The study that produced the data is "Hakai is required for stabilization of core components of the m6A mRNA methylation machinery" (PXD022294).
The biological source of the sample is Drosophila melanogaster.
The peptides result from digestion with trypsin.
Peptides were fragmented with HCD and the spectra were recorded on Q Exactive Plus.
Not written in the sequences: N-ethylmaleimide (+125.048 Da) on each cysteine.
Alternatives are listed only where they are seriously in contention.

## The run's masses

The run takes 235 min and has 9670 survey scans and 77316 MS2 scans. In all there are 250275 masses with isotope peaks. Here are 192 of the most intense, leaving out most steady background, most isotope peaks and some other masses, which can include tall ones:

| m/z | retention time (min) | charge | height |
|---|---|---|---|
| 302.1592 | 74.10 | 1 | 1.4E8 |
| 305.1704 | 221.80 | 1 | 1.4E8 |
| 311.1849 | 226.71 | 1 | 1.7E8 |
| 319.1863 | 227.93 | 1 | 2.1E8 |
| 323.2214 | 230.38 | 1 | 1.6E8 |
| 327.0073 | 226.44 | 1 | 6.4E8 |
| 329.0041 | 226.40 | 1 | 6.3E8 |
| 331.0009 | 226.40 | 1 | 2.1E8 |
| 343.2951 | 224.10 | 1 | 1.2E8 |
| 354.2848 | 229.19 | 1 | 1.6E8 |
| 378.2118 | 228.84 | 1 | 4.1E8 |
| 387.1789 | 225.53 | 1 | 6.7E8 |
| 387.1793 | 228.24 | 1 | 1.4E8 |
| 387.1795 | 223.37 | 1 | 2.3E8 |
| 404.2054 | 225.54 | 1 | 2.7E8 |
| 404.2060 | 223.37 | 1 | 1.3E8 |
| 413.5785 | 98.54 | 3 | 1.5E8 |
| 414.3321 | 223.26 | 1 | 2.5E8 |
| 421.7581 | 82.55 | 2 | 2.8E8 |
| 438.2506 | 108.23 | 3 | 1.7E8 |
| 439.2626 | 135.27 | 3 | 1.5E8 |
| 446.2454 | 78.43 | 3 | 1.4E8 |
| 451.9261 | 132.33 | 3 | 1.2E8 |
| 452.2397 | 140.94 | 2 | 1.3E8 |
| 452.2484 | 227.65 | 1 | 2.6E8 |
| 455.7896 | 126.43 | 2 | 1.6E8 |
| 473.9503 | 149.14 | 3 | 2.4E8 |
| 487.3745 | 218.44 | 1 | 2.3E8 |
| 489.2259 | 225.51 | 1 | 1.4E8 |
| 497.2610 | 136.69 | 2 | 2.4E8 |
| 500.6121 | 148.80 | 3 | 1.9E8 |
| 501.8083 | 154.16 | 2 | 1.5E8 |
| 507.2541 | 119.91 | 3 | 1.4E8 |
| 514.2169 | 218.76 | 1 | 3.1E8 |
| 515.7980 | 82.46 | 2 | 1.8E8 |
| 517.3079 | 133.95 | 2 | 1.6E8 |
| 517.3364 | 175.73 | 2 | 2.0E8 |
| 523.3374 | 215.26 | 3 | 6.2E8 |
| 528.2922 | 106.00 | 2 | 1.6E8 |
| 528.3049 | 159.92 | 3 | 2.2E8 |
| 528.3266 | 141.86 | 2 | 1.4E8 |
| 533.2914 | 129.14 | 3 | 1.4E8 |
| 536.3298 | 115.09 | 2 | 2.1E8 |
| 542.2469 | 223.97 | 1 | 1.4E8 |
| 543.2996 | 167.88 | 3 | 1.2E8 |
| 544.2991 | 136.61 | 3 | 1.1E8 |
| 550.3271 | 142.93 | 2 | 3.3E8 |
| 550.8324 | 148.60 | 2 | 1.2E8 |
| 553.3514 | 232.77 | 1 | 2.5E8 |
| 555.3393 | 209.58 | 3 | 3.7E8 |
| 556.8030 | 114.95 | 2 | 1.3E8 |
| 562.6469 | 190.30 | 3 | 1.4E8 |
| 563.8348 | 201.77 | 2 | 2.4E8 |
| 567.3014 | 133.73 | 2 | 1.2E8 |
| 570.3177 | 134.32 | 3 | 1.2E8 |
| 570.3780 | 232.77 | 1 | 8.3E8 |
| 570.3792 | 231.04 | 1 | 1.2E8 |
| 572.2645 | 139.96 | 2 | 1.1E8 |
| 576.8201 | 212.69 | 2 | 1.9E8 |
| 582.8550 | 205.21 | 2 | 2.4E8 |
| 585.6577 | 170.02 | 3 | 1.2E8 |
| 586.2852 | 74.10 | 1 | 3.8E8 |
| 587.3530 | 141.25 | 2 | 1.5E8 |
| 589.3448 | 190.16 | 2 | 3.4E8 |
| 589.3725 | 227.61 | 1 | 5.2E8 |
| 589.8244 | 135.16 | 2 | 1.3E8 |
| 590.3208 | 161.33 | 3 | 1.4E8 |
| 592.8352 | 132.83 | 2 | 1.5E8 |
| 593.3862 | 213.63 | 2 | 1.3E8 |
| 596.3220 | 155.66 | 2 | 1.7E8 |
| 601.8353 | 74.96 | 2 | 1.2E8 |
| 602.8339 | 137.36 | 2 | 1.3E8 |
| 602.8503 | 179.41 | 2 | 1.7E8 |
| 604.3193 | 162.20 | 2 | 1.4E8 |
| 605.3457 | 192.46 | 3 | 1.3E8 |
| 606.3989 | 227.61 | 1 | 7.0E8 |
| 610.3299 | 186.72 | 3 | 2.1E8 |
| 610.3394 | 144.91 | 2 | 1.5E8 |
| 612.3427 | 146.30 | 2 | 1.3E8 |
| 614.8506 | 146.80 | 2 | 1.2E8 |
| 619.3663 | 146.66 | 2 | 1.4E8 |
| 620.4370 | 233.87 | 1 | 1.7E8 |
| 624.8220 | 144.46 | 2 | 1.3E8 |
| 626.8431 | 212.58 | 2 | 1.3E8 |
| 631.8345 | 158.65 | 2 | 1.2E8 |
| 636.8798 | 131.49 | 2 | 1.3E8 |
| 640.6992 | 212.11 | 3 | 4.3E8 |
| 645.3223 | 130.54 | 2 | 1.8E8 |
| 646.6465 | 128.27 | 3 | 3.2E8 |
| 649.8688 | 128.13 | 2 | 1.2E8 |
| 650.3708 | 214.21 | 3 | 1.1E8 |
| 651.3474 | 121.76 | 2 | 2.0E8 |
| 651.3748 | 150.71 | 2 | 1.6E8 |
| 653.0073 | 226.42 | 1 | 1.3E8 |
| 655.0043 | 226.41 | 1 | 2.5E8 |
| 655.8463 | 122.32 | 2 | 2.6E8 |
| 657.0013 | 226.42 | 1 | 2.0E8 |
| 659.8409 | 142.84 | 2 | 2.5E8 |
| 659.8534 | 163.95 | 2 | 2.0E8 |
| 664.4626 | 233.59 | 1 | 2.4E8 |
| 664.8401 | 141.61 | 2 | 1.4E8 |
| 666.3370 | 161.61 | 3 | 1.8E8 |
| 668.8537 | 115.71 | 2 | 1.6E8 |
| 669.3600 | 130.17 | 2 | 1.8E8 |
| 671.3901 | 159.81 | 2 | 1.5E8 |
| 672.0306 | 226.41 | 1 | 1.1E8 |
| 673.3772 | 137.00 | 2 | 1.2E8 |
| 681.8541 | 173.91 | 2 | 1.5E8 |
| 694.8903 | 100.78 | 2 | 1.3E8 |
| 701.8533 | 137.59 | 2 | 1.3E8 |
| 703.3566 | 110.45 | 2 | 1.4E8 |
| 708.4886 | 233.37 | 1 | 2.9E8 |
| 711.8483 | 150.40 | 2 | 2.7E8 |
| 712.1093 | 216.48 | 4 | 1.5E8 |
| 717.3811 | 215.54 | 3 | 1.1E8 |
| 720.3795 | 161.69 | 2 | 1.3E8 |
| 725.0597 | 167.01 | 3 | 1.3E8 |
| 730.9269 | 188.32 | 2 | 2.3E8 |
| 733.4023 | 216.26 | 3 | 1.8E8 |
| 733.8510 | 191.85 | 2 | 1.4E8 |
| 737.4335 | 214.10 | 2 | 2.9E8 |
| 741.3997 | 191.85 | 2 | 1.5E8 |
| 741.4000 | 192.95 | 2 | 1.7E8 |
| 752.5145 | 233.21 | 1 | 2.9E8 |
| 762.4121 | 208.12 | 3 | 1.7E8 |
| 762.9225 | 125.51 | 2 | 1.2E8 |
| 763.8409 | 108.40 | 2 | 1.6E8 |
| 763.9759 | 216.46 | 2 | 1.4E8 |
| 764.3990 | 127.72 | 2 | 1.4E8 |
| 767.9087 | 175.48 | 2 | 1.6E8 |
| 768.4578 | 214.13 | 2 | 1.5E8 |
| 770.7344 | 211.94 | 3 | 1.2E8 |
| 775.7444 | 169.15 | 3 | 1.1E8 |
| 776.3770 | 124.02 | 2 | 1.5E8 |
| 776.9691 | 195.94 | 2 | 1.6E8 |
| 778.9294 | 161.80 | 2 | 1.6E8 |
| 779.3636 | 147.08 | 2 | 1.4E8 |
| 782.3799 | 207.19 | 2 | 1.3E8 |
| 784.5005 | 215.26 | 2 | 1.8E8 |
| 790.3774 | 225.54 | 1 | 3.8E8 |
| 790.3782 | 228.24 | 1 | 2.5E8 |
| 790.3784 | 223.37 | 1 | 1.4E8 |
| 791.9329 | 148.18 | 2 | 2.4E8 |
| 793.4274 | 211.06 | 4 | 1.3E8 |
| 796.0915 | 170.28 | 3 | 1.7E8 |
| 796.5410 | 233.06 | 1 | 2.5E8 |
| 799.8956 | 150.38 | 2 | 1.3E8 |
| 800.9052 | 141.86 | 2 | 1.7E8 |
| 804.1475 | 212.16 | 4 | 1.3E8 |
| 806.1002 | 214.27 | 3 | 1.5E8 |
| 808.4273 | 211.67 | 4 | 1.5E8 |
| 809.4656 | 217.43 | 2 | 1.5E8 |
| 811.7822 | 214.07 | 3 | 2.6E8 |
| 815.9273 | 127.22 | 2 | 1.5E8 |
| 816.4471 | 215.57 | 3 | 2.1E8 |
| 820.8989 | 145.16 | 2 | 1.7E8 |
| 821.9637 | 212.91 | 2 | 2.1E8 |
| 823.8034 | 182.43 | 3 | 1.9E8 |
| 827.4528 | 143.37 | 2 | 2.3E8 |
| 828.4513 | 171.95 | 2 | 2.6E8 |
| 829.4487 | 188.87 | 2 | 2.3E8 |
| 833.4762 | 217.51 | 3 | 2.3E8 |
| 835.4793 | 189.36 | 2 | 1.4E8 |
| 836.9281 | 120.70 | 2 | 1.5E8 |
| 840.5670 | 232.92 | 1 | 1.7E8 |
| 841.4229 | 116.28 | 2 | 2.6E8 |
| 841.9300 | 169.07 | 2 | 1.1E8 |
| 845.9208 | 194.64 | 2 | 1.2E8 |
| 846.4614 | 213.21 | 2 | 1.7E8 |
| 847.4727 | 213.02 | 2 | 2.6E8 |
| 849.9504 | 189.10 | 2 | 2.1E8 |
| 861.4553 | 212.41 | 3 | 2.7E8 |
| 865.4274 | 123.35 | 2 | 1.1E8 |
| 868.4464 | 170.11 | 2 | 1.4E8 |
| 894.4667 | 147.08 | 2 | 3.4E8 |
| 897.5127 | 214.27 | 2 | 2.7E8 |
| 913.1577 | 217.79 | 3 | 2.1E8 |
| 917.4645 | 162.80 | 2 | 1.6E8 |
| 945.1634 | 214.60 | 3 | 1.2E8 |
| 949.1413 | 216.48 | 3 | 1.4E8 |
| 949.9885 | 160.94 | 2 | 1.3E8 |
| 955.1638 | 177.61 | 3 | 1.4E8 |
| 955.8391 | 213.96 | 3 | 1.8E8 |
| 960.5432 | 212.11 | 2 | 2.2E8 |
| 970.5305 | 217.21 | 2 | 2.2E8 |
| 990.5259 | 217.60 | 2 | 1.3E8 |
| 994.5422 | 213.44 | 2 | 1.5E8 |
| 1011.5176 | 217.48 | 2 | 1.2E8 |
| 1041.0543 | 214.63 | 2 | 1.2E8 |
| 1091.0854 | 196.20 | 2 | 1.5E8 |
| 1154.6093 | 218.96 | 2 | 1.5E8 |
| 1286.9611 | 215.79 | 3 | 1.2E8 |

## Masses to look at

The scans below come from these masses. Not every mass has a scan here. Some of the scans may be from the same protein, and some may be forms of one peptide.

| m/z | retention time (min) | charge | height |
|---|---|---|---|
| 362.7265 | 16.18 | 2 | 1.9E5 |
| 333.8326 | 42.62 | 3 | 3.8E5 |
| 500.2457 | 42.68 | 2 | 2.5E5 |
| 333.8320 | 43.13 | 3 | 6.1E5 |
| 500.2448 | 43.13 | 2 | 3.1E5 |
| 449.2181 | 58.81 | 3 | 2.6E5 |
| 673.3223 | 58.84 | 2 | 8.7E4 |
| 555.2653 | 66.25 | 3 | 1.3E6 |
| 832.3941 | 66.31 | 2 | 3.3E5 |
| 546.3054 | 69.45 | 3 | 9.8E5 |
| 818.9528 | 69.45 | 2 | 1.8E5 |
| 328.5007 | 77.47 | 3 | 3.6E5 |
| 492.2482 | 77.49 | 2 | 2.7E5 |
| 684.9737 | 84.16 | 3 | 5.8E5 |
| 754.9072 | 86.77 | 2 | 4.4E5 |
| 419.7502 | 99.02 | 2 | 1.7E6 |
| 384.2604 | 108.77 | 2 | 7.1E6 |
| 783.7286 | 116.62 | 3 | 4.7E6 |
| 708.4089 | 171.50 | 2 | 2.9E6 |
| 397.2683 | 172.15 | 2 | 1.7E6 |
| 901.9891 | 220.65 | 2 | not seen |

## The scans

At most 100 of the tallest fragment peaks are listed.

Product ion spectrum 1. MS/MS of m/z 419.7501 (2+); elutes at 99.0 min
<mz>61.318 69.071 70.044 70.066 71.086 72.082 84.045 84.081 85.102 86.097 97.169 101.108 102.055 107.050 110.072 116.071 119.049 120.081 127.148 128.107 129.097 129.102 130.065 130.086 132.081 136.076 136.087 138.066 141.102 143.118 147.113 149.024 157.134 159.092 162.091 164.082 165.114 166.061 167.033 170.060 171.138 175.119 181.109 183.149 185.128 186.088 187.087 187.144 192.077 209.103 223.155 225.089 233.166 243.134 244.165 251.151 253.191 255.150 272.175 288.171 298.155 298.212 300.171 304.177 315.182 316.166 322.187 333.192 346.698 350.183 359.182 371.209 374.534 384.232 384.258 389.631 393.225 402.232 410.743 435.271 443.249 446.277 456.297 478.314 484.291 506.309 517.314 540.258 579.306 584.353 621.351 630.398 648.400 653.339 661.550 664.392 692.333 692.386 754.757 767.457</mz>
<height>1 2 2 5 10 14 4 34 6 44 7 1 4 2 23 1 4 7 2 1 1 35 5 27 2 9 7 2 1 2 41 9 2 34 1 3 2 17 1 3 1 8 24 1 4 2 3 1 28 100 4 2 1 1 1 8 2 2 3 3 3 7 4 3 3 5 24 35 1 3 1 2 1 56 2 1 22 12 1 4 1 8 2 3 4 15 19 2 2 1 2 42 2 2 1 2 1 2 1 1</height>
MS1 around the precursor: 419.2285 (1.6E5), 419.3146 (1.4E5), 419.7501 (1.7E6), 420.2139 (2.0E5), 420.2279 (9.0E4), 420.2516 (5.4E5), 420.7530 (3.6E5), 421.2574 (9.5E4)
Ion assignments: -
Proposed peptide: unknown

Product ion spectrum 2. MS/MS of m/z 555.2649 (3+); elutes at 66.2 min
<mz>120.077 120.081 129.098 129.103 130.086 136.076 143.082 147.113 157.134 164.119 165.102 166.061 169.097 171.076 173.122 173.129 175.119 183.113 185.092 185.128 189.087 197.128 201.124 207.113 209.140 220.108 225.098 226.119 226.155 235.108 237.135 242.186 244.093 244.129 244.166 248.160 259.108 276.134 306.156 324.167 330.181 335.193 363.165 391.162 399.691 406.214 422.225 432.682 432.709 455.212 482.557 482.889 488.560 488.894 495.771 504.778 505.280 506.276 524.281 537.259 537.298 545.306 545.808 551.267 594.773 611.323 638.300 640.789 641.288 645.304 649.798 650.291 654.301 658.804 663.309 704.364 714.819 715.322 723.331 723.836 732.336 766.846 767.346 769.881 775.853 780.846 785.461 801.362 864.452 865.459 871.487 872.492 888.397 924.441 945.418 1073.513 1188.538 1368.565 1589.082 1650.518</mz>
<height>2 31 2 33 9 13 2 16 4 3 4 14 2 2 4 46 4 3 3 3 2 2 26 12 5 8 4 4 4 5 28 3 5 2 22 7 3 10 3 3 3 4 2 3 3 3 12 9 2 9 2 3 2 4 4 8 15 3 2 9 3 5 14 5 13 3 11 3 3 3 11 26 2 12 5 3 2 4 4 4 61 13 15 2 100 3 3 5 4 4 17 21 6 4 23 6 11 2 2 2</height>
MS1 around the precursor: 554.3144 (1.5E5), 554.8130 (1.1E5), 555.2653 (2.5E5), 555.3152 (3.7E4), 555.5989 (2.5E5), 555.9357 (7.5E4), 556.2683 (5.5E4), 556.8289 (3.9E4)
Ion assignments:
120.081,F immonium
129.103,y1-H2O
130.086,y1-NH3
136.076,Y immonium
147.113,y1
171.076,internal ST-H2O
173.129,a2
183.113,b2-H2O
189.087,internal ST
201.124,b2
207.113,internal SF-CO
235.108,internal SF
244.093,internal QD
244.129,internal DK
248.160,y2
276.134,y5(2+)
330.181,b3-H2O
335.193,y3
363.165,internal SFQ
391.162,internal FQD
422.225,y4
488.560,y13(3+)
488.894,y13(3+) iso1
537.259,y10(2+)
551.267,y5
594.773,y11(2+)
638.300,y6
649.798,y12-H2O(2+)
650.291,y12-NH3(2+)
658.804,y12(2+)
723.331,y13-H2O(2+)
723.836,y13-H2O(2+) iso1
732.336,y13(2+)
766.846,y14-H2O(2+)
767.346,y14-NH3(2+)
775.853,y14(2+)
801.362,y7
888.397,y8
945.418,y9
1073.513,y10
1188.538,y11
Proposed peptide: ISFQDKGSYSESSTK
Chance of being right: 99%
Other candidates: n/a

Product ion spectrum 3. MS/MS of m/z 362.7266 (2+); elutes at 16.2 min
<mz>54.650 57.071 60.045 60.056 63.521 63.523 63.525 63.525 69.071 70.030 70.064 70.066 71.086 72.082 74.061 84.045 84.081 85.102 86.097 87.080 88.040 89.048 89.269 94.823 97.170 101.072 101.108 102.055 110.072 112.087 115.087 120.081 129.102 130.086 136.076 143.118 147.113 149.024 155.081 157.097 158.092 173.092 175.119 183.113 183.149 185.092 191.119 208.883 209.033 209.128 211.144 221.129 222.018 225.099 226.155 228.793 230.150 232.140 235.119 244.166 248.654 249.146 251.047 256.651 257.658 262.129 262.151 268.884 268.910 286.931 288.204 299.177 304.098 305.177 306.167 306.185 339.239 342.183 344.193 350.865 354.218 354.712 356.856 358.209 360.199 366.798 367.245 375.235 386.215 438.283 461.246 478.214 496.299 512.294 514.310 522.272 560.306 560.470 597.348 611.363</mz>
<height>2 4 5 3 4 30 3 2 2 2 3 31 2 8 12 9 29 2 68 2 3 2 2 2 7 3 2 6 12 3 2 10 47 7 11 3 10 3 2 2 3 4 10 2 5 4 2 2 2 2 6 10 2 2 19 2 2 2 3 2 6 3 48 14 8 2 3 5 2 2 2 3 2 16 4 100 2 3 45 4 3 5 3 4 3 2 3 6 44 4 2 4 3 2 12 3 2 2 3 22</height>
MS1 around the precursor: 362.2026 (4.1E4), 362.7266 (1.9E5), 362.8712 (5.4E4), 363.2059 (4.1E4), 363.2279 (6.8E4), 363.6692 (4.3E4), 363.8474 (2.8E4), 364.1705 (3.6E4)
Ion assignments: -
Proposed peptide: unassigned

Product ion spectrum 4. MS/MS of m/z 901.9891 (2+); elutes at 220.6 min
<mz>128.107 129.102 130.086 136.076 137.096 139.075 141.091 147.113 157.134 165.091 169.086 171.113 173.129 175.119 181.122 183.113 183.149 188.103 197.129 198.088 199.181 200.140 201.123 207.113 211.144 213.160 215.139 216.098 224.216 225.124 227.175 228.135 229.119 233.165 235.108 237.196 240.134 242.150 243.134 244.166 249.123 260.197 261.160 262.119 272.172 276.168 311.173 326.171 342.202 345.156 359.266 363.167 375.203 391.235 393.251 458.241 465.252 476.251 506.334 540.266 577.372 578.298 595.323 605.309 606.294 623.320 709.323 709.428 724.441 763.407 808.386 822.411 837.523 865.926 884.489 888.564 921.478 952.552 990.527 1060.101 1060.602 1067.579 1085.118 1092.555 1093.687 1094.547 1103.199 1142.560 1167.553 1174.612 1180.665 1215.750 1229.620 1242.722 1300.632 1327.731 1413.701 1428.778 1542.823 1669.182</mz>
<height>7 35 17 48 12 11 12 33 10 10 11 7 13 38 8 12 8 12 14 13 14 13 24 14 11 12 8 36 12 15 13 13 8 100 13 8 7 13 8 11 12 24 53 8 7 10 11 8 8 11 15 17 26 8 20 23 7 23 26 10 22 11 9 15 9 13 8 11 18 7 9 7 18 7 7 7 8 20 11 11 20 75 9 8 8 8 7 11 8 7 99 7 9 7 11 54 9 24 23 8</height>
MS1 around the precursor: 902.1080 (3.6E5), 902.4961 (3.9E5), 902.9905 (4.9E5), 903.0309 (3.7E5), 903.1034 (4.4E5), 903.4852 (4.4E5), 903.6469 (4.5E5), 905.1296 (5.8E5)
Ion assignments:
129.102,y1-H2O
130.086,y1-NH3
147.113,y1
188.103,internal NT-CO
198.088,internal NT-H2O
200.140,internal LN-CO
201.123,internal ID-CO
213.160,internal VI
216.098,internal NT
228.135,internal LN
229.119,internal ID
233.165,a2
249.123,internal TF
260.197,y2
261.160,b2
345.156,internal NTF-H2O
359.266,y3
363.167,internal NTF
375.203,b3
458.241,b4-H2O
465.252,internal FAFV
476.251,b4
506.334,y4
577.372,y5
595.323,a5
605.309,b5-H2O
606.294,b5-NH3
623.320,b5
724.441,y6
763.407,y13-NH3(2+)
837.523,y7
952.552,y8
1067.579,y9
1180.665,y10
1327.731,y11
1428.778,y12
1542.823,y13
Proposed peptide: FLNTFIDDIFAFVIK
Chance of being right: 99%
Other candidates: n/a

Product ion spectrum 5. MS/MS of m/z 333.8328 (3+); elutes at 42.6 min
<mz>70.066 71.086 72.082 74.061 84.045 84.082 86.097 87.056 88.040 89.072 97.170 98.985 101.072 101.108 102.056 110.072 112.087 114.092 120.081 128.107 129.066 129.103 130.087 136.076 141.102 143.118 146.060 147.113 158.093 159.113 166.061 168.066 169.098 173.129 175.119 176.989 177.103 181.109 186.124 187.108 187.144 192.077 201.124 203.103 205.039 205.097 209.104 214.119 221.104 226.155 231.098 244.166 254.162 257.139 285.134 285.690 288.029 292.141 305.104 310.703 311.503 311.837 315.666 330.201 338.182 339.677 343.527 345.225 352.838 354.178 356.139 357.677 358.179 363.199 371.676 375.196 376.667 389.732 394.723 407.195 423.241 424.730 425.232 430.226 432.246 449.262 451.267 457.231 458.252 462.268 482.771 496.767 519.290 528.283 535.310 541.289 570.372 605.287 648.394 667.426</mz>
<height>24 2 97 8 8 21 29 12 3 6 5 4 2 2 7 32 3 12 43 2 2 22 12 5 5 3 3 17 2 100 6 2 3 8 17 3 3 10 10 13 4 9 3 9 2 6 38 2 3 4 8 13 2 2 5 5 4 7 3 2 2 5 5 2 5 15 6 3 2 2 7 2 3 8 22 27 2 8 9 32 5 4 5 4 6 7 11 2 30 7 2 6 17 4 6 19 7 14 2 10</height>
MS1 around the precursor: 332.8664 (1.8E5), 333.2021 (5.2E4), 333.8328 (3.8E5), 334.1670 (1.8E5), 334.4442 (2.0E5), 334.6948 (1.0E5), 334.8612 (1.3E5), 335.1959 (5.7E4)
Ion assignments:
70.066,P immonium
72.082,V immonium
110.072,H immonium
112.087,R-NH3 immonium
158.093,y1-NH3
159.113,a2
169.098,b2-H2O
175.119,y1
187.108,b2
339.677,y5-CH4SO(2+)
356.139,internal AHM[+15.9949]
371.676,y5(2+)
375.196,y6-CH4SO(2+)
407.195,y6(2+)
458.252,y3
541.289,y4-CH4SO
605.287,y4
Proposed peptide: SVAHM[+15.9949]PWR
Chance of being right: 99%
Other candidates: n/a

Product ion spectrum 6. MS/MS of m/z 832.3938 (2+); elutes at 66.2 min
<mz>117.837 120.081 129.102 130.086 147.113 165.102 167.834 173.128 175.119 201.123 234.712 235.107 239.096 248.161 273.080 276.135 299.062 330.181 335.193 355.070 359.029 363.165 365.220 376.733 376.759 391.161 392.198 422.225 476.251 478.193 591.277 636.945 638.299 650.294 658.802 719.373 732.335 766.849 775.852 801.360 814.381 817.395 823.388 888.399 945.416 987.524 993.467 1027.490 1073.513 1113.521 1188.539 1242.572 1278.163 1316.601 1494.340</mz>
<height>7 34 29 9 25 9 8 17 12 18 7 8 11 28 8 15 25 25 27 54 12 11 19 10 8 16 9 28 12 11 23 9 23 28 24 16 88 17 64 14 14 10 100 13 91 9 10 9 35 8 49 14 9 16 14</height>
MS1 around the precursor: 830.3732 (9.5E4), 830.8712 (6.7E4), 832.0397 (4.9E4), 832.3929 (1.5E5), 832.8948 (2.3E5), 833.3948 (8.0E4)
The same neutral mass as scan 2, in a different charge state and at about the same time. Recurring here: scan 2's y7, y8, y9, y10, y11, y12(2+), y13(2+) and y14(2+).
Ion assignments:
120.081,F immonium
129.102,y1-H2O
130.086,y1-NH3
147.113,y1
173.128,a2
201.123,b2
235.107,internal SF
248.161,y2
276.135,internal FQ
330.181,b3-H2O
335.193,y3
363.165,internal SFQ
391.161,internal FQD
422.225,y4
476.251,b4
478.193,internal SFQD
591.277,b5
638.299,y6
650.294,y12-NH3(2+)
658.802,y12(2+)
719.373,b6
732.335,y13(2+)
766.849,y14-H2O(2+)
775.852,y14(2+)
801.360,y7
823.388,parent-H2O(2+)
888.399,y8
945.416,y9
1073.513,y10
1113.521,b10
1188.539,y11
1242.572,b11
1316.601,y12
Proposed peptide: ISFQDKGSYSESSTK
Chance of being right: 99%
Other candidates: n/a

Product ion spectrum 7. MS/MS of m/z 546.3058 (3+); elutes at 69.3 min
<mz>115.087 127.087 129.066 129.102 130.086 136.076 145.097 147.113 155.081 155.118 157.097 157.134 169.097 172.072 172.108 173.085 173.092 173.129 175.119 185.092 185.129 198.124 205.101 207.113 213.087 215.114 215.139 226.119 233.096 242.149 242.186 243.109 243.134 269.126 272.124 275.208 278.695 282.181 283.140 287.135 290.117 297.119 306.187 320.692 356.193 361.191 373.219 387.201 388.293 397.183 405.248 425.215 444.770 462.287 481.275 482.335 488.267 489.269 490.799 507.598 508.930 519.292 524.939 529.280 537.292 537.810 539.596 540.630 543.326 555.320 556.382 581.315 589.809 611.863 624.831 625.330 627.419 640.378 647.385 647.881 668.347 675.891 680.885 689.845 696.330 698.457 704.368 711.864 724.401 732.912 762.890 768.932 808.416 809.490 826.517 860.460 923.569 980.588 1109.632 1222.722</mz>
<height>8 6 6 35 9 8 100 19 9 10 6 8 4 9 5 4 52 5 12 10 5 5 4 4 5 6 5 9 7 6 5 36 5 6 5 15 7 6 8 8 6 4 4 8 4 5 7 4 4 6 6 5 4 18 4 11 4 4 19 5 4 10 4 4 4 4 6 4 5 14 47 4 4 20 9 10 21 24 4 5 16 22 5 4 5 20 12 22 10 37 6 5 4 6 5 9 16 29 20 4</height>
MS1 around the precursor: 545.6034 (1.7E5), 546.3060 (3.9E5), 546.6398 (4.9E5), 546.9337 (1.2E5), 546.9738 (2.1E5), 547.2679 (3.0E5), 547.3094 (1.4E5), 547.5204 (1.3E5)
Ion assignments:
129.066,internal GA
129.102,y1-H2O
130.086,y1-NH3
145.097,a2
147.113,y1
155.081,b2-H2O
157.134,internal AI-CO
169.097,internal AP
172.072,internal NG
173.092,b2
185.129,internal AI
198.124,internal PQ-CO
215.139,internal IE-CO
226.119,internal PQ
242.149,internal GAI
242.186,internal IK
243.109,internal ANG
243.134,internal IE
269.126,b3-H2O
275.208,y2
278.695,y5(2+)
282.181,internal PAI
283.140,internal GPQ
287.135,b3
356.193,internal NGAI
388.293,y3
397.183,b5-H2O
405.248,y8-NH3(2+)
462.287,y9(2+)
490.799,y10(2+)
540.630,parent-NH3(3+)
555.320,y11(2+)
556.382,y5
611.863,y12(2+)
627.419,y6
647.385,y13(2+)
647.881,y13(2+) iso1
675.891,y14(2+)
696.330,b8-H2O
698.457,y7
724.401,y15-NH3(2+)
732.912,y15(2+)
809.490,y8-NH3
826.517,y8
923.569,y9
980.588,y10
1109.632,y11
1222.722,y12
Proposed peptide: TANGAIEGPQAAPAIKK
Chance of being right: 99%
Other candidates: n/a

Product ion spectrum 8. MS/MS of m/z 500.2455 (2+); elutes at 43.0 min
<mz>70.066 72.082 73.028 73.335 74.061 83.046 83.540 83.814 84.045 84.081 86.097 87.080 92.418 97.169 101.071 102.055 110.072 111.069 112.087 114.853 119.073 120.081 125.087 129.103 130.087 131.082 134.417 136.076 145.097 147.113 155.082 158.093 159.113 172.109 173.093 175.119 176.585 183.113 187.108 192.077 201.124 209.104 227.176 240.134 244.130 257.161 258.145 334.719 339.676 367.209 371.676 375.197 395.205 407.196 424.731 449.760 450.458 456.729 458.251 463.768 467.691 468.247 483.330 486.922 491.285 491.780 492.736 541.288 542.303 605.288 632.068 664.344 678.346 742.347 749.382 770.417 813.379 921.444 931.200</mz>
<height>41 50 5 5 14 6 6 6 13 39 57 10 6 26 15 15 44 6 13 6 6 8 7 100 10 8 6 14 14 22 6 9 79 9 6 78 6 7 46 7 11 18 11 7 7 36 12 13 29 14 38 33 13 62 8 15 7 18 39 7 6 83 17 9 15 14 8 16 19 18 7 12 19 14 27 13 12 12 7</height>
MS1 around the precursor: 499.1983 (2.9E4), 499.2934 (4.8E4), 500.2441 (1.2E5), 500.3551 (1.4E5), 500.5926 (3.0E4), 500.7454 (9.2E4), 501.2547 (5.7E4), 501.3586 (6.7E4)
The same neutral mass as scan 5, at another charge and at about the same time. The peaks in common include that scan's b2, y1, y3, y4, y5(2+) and y6(2+).
Ion assignments:
70.066,P immonium
72.082,V immonium
110.072,H immonium
112.087,R-NH3 immonium
158.093,y1-NH3
159.113,a2
175.119,y1
187.108,b2
240.134,b3-H2O
258.145,b3
339.676,y5-CH4SO(2+)
367.209,a4
371.676,y5(2+)
375.197,y6-CH4SO(2+)
395.205,b4
407.196,y6(2+)
424.731,y7-CH4SO(2+)
456.729,y7(2+)
458.251,y3
468.247,parent-CH4SO(2+)
541.288,y4-CH4SO
605.288,y4
678.346,y5-CH4SO
742.347,y5
749.382,y6-CH4SO
813.379,y6
Proposed peptide: SVAHM[+15.9949]PWR
Chance of being right: 99%
Other candidates: n/a

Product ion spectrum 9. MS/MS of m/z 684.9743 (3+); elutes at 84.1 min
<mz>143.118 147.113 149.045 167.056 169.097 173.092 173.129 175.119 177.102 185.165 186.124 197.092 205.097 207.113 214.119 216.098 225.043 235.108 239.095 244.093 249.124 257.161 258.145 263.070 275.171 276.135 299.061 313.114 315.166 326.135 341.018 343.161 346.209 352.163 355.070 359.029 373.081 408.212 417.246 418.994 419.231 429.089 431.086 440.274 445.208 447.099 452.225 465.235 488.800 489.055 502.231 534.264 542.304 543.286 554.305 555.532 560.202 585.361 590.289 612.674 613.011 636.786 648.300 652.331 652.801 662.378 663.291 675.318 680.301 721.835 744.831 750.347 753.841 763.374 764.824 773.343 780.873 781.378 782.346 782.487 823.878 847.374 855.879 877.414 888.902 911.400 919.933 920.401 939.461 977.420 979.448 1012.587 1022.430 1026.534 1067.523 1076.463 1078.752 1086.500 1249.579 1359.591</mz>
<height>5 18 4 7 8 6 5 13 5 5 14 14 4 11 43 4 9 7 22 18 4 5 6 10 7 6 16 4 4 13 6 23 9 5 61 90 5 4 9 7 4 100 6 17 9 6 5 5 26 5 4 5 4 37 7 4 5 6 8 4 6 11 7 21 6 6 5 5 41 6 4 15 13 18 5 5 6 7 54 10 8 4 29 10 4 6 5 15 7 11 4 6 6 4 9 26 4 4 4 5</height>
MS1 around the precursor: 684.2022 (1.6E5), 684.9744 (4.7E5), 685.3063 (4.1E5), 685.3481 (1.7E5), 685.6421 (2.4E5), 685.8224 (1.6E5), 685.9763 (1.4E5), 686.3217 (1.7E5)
Ion assignments:
147.113,y1
186.124,a2
197.092,b2-NH3
214.119,b2
257.161,y2-H2O
258.145,y2-NH3
275.171,y2
315.166,a3
326.135,b3-NH3
343.161,b3
346.209,y3
352.163,internal FGF
417.246,y4
554.305,y5
636.786,y11(2+)
648.300,y12-CH4SO(2+)
680.301,y12(2+)
721.835,y13-CH4SO(2+)
744.831,y13-H2O(2+)
750.347,y14-CH4SO(2+)
753.841,y13(2+)
773.343,y14-H2O(2+)
782.346,y14(2+)
823.878,y15-CH4SO(2+)
847.374,y15-NH3(2+)
855.879,y15(2+)
911.400,y16-H2O(2+)
920.401,y16(2+)
939.461,y8
977.420,y17(2+)
1086.500,y9
1359.591,y12
Proposed peptide: VNEFGFSGEM[+15.9949]EQQHAAQK
Chance of being right: 99%
Other candidates: n/a

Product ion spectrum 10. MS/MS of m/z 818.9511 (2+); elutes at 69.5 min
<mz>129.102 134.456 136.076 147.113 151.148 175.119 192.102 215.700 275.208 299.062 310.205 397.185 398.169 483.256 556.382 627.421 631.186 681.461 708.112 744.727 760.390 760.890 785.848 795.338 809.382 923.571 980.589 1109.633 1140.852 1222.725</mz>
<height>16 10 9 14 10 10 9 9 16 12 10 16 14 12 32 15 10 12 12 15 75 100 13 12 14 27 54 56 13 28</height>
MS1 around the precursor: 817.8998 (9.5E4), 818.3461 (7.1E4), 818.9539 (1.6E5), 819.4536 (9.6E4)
Same neutral mass as scan 7, in a different charge state and at about the same time. Shared peaks include that scan's y1, y2, y5, y6, y9, y10, y11 and y12.
Ion assignments:
129.102,y1-H2O
147.113,y1
275.208,y2
397.185,b5-H2O
398.169,b5-NH3
556.382,y5
627.421,y6
923.571,y9
980.589,y10
1109.633,y11
1222.725,y12
Proposed peptide: TANGAIEGPQAAPAIKK
Chance of being right: 99%
Other candidates: n/a

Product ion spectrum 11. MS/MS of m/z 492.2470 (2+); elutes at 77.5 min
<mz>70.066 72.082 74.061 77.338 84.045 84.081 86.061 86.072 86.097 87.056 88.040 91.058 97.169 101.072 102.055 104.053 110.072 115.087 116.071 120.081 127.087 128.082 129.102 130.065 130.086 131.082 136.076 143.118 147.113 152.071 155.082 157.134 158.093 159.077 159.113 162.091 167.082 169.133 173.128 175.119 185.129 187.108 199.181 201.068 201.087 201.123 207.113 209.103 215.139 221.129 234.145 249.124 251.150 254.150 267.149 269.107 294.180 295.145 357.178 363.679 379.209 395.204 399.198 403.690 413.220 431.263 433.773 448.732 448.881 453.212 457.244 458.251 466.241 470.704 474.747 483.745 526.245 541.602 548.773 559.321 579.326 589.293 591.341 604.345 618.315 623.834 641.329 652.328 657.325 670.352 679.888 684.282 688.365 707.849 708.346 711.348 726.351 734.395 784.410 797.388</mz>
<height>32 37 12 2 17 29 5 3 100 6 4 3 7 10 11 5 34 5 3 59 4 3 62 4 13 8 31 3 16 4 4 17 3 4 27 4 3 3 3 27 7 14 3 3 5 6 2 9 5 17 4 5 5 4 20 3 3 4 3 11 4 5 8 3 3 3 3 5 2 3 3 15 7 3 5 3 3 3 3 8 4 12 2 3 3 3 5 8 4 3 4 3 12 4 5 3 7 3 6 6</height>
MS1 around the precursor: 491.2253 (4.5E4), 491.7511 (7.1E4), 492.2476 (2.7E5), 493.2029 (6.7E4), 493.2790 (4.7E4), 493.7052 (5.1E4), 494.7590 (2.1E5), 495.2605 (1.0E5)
Compared with scan 8, this peptide measures about 16.00 Da lighter. The peaks in common include that scan's b2, b4, y1 and y3. Shifted by that mass, divided by the ion's charge: that scan's y4 to 589.293, y5 to 726.351, y5(2+) to 363.679, y6 to 797.388, y6(2+) to 399.198.
Ion assignments:
70.066,P immonium
72.082,V immonium
104.053,M immonium
110.072,H immonium
158.093,y1-NH3
159.113,a2
175.119,y1
187.108,b2
363.679,y5(2+)
395.204,b4
399.198,y6(2+)
448.732,y7(2+)
458.251,y3
526.245,b5
589.293,y4
726.351,y5
797.388,y6
Proposed peptide: SVAHMPWR
Chance of being right: 99%
Other candidates: n/a

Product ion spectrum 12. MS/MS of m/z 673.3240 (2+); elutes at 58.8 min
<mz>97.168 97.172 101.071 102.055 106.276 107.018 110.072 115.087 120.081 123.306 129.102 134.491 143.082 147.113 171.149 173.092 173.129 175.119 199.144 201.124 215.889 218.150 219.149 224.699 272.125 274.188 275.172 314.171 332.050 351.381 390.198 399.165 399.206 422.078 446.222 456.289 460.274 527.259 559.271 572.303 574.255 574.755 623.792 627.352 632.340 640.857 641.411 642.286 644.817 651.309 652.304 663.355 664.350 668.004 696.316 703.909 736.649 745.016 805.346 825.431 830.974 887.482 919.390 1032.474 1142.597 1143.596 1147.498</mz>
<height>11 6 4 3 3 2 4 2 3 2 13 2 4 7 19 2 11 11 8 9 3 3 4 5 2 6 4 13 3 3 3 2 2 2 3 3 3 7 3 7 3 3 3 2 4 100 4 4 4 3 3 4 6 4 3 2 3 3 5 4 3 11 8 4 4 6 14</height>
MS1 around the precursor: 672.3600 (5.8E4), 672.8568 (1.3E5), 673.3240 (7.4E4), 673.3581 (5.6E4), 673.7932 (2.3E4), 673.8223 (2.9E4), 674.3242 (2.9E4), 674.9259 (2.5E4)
Ion assignments:
101.071,Q immonium
110.072,H immonium
129.102,y1-H2O
147.113,y1
171.149,a2
199.144,b2
275.172,y2
314.171,b3
390.198,y3
527.259,y4
574.255,y9(2+)
574.755,y9(2+) iso1
623.792,y10(2+)
642.286,y5
805.346,y6
919.390,y7
1032.474,y8
1147.498,y9
Proposed peptide: VVDINYDHDQK
Chance of being right: 99%
Other candidates: n/a

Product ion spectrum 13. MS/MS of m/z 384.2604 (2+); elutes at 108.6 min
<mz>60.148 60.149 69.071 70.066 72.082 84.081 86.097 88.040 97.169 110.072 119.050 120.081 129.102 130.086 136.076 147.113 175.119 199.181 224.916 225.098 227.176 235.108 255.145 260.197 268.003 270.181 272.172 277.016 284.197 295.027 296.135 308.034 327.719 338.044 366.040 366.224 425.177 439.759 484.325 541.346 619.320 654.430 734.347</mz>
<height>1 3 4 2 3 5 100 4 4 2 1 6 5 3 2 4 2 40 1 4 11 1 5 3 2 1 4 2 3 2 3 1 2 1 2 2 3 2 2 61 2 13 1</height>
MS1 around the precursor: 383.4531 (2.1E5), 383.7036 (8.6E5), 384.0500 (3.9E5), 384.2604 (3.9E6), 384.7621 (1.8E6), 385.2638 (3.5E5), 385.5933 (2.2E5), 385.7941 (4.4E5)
Ion assignments:
70.066,P immonium
72.082,V immonium
86.097,L/I immonium
175.119,y1
199.181,a2
227.176,b2
255.145,y2-NH3
270.181,internal LGV
272.172,y2
284.197,b3
327.719,y6(2+)
484.325,y4
541.346,y5
654.430,y6
Proposed peptide: ILGVLPR
Chance of being right: 65%
Other candidates: something unlisted (prob. 35%)

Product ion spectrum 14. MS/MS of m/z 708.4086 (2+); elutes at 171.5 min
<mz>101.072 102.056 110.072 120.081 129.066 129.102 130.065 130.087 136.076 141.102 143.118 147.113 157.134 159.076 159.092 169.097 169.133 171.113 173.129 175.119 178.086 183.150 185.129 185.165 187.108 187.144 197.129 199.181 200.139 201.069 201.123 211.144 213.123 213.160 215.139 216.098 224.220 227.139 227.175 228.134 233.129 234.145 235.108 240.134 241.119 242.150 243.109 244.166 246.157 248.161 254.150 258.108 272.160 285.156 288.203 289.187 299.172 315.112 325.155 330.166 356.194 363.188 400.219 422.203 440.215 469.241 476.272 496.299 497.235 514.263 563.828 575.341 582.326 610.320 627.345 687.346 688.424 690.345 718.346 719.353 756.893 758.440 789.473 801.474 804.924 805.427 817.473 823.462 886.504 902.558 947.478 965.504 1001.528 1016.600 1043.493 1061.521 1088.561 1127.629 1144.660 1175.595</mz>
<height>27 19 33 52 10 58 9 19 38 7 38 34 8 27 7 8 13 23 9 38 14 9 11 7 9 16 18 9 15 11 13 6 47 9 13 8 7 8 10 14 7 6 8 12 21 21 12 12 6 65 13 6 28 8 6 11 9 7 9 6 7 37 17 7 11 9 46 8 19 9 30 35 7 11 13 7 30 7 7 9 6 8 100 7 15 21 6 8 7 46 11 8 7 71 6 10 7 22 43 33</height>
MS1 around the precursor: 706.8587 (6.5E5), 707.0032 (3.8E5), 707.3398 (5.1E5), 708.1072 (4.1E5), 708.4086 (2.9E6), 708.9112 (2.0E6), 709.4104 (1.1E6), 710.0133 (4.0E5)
Ion assignments:
101.072,a1
175.119,y1
216.098,b2
254.150,internal SLA-H2O
272.160,internal SLA
299.172,internal LAN
400.219,b4
497.235,b5-NH3
514.263,b5
610.320,b6-NH3
627.345,b6
688.424,y6
789.473,y7
902.558,y8
1016.600,y9
Proposed peptide: QSLANLTMLGIVR
Chance of being right: 70%
Other candidates: something unlisted (prob. 30%)

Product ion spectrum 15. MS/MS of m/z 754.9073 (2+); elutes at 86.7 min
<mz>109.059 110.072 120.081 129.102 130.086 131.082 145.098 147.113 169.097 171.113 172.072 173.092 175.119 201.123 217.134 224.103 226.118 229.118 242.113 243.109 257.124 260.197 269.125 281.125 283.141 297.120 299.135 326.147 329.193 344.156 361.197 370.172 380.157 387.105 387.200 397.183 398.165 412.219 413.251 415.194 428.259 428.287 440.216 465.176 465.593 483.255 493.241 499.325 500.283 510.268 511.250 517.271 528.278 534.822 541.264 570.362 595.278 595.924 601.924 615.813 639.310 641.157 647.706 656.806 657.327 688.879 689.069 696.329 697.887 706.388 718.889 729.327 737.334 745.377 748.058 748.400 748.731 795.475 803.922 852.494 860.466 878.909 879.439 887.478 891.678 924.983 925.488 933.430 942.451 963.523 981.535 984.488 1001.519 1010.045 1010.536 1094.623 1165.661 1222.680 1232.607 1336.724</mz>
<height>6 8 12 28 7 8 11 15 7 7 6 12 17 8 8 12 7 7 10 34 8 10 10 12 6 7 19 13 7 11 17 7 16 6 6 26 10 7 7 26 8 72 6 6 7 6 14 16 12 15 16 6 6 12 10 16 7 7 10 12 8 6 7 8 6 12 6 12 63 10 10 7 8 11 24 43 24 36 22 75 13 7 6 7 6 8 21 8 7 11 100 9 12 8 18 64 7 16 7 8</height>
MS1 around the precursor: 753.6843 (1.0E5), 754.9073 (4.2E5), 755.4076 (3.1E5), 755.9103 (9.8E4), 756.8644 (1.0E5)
Compared with scan 10, the neutral mass is about 128.09 Da lighter. The peaks in common include that scan's y1. Moved by the same mass: that scan's y5 to 428.287 (y4 here), y6 to 499.325 (y5 here), y9 to 795.475 (y8 here), y10 to 852.494 (y9 here), y11 to 981.535 (y10 here).
Ion assignments:
129.102,y1-H2O
130.086,y1-NH3
145.098,a2
147.113,y1
169.097,internal AP
172.072,internal NG
173.092,b2
226.118,internal PQ
243.109,internal ANG
260.197,y2
269.125,b3-H2O
283.141,internal GPQ
326.147,b4-H2O
344.156,b4
387.200,a5
397.183,b5-H2O
398.165,b5-NH3
415.194,b5
428.287,y4
499.325,y5
500.283,a6
510.268,b6-H2O
511.250,b6-NH3
528.278,b6
570.362,y6
639.310,b7-H2O
657.327,b7
696.329,b8-H2O
795.475,y8
852.494,y9
963.523,y10-H2O
981.535,y10
1094.623,y11
1165.661,y12
1222.680,y13
1336.724,y14
Proposed peptide: TANGAIEGPQAAPAIK
Chance of being right: 99%
Other candidates: n/a

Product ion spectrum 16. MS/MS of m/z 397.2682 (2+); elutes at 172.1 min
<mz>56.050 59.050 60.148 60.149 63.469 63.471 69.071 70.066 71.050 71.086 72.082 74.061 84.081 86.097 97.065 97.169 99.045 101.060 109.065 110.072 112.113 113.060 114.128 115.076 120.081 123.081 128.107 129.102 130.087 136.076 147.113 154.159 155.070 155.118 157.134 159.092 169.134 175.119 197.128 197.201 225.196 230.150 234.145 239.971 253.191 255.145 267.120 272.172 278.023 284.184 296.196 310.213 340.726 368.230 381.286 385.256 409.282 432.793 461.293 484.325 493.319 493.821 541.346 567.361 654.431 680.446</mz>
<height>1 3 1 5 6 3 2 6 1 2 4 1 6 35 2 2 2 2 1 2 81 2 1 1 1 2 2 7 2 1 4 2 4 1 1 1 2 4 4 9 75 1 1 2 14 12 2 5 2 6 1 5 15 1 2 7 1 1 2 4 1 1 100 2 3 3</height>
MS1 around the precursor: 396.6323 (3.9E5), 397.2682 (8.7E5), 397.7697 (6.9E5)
Ion assignments:
70.066,P immonium
72.082,V immonium
86.097,L/I immonium
112.113,a1
175.119,y1
225.196,a2
253.191,b2
255.145,y2-NH3
272.172,y2
310.213,b3
368.230,y3-NH3
381.286,a4
385.256,y3
409.282,b4
484.325,y4
541.346,y5
654.431,y6
Proposed peptide: [+26.0157]-ILGVLPR
Chance of being right: 75%
Other candidates: something unlisted (prob. 25%)

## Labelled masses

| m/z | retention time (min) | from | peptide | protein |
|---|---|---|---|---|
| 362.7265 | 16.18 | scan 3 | unlabelled | - |
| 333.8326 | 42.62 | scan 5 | SVAHM[+15.9949]PWR | LP05054p (Q9VQX6) |
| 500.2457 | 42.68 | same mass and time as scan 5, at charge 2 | SVAHM[+15.9949]PWR | LP05054p (Q9VQX6) |
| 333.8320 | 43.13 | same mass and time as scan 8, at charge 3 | SVAHM[+15.9949]PWR | LP05054p (Q9VQX6) |
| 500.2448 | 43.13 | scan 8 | SVAHM[+15.9949]PWR | LP05054p (Q9VQX6) |
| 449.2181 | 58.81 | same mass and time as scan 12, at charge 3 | VVDINYDHDQK | LP05054p (Q9VQX6) |
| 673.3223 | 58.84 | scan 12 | VVDINYDHDQK | LP05054p (Q9VQX6) |
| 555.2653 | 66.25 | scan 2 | ISFQDKGSYSESSTK | LP05054p (Q9VQX6) |
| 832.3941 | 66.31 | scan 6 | ISFQDKGSYSESSTK | LP05054p (Q9VQX6) |
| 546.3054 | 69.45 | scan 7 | TANGAIEGPQAAPAIKK | LP05054p (Q9VQX6) |
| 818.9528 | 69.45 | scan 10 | TANGAIEGPQAAPAIKK | LP05054p (Q9VQX6) |
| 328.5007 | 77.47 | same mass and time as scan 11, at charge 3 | SVAHMPWR | LP05054p (Q9VQX6) |
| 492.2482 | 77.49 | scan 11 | SVAHMPWR | LP05054p (Q9VQX6) |
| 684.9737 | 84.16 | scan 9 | VNEFGFSGEM[+15.9949]EQQHAAQK | LP05054p (Q9VQX6) |
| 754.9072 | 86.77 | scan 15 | TANGAIEGPQAAPAIK | LP05054p (Q9VQX6) |
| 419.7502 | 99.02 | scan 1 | unlabelled | - |
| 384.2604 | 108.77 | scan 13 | ILGVLPR (uncertain) | LP05054p (Q9VQX6), if the peptide is right |
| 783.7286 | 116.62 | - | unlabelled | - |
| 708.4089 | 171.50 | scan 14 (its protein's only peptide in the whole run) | QSLANLTMLGIVR (uncertain) | vrs, if the peptide is right (rests on one peptide) |
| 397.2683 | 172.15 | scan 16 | [+26.0157]-ILGVLPR (uncertain) | LP05054p (Q9VQX6), if the peptide is right |
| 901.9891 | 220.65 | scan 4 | FLNTFIDDIFAFVIK | LP05054p (Q9VQX6) |

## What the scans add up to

- Scans 2, 4, 5, 6, 7, 8, 9, 10, 11, 12 and 15: 7 peptides of LP05054p (Dmel\CG3702, Q9VQX6). These scans cover residues 437-447, 455-469, 535-542, 548-562, 595-612 and 617-633 of its 641 residues. Scans 13 and 16 may belong here too.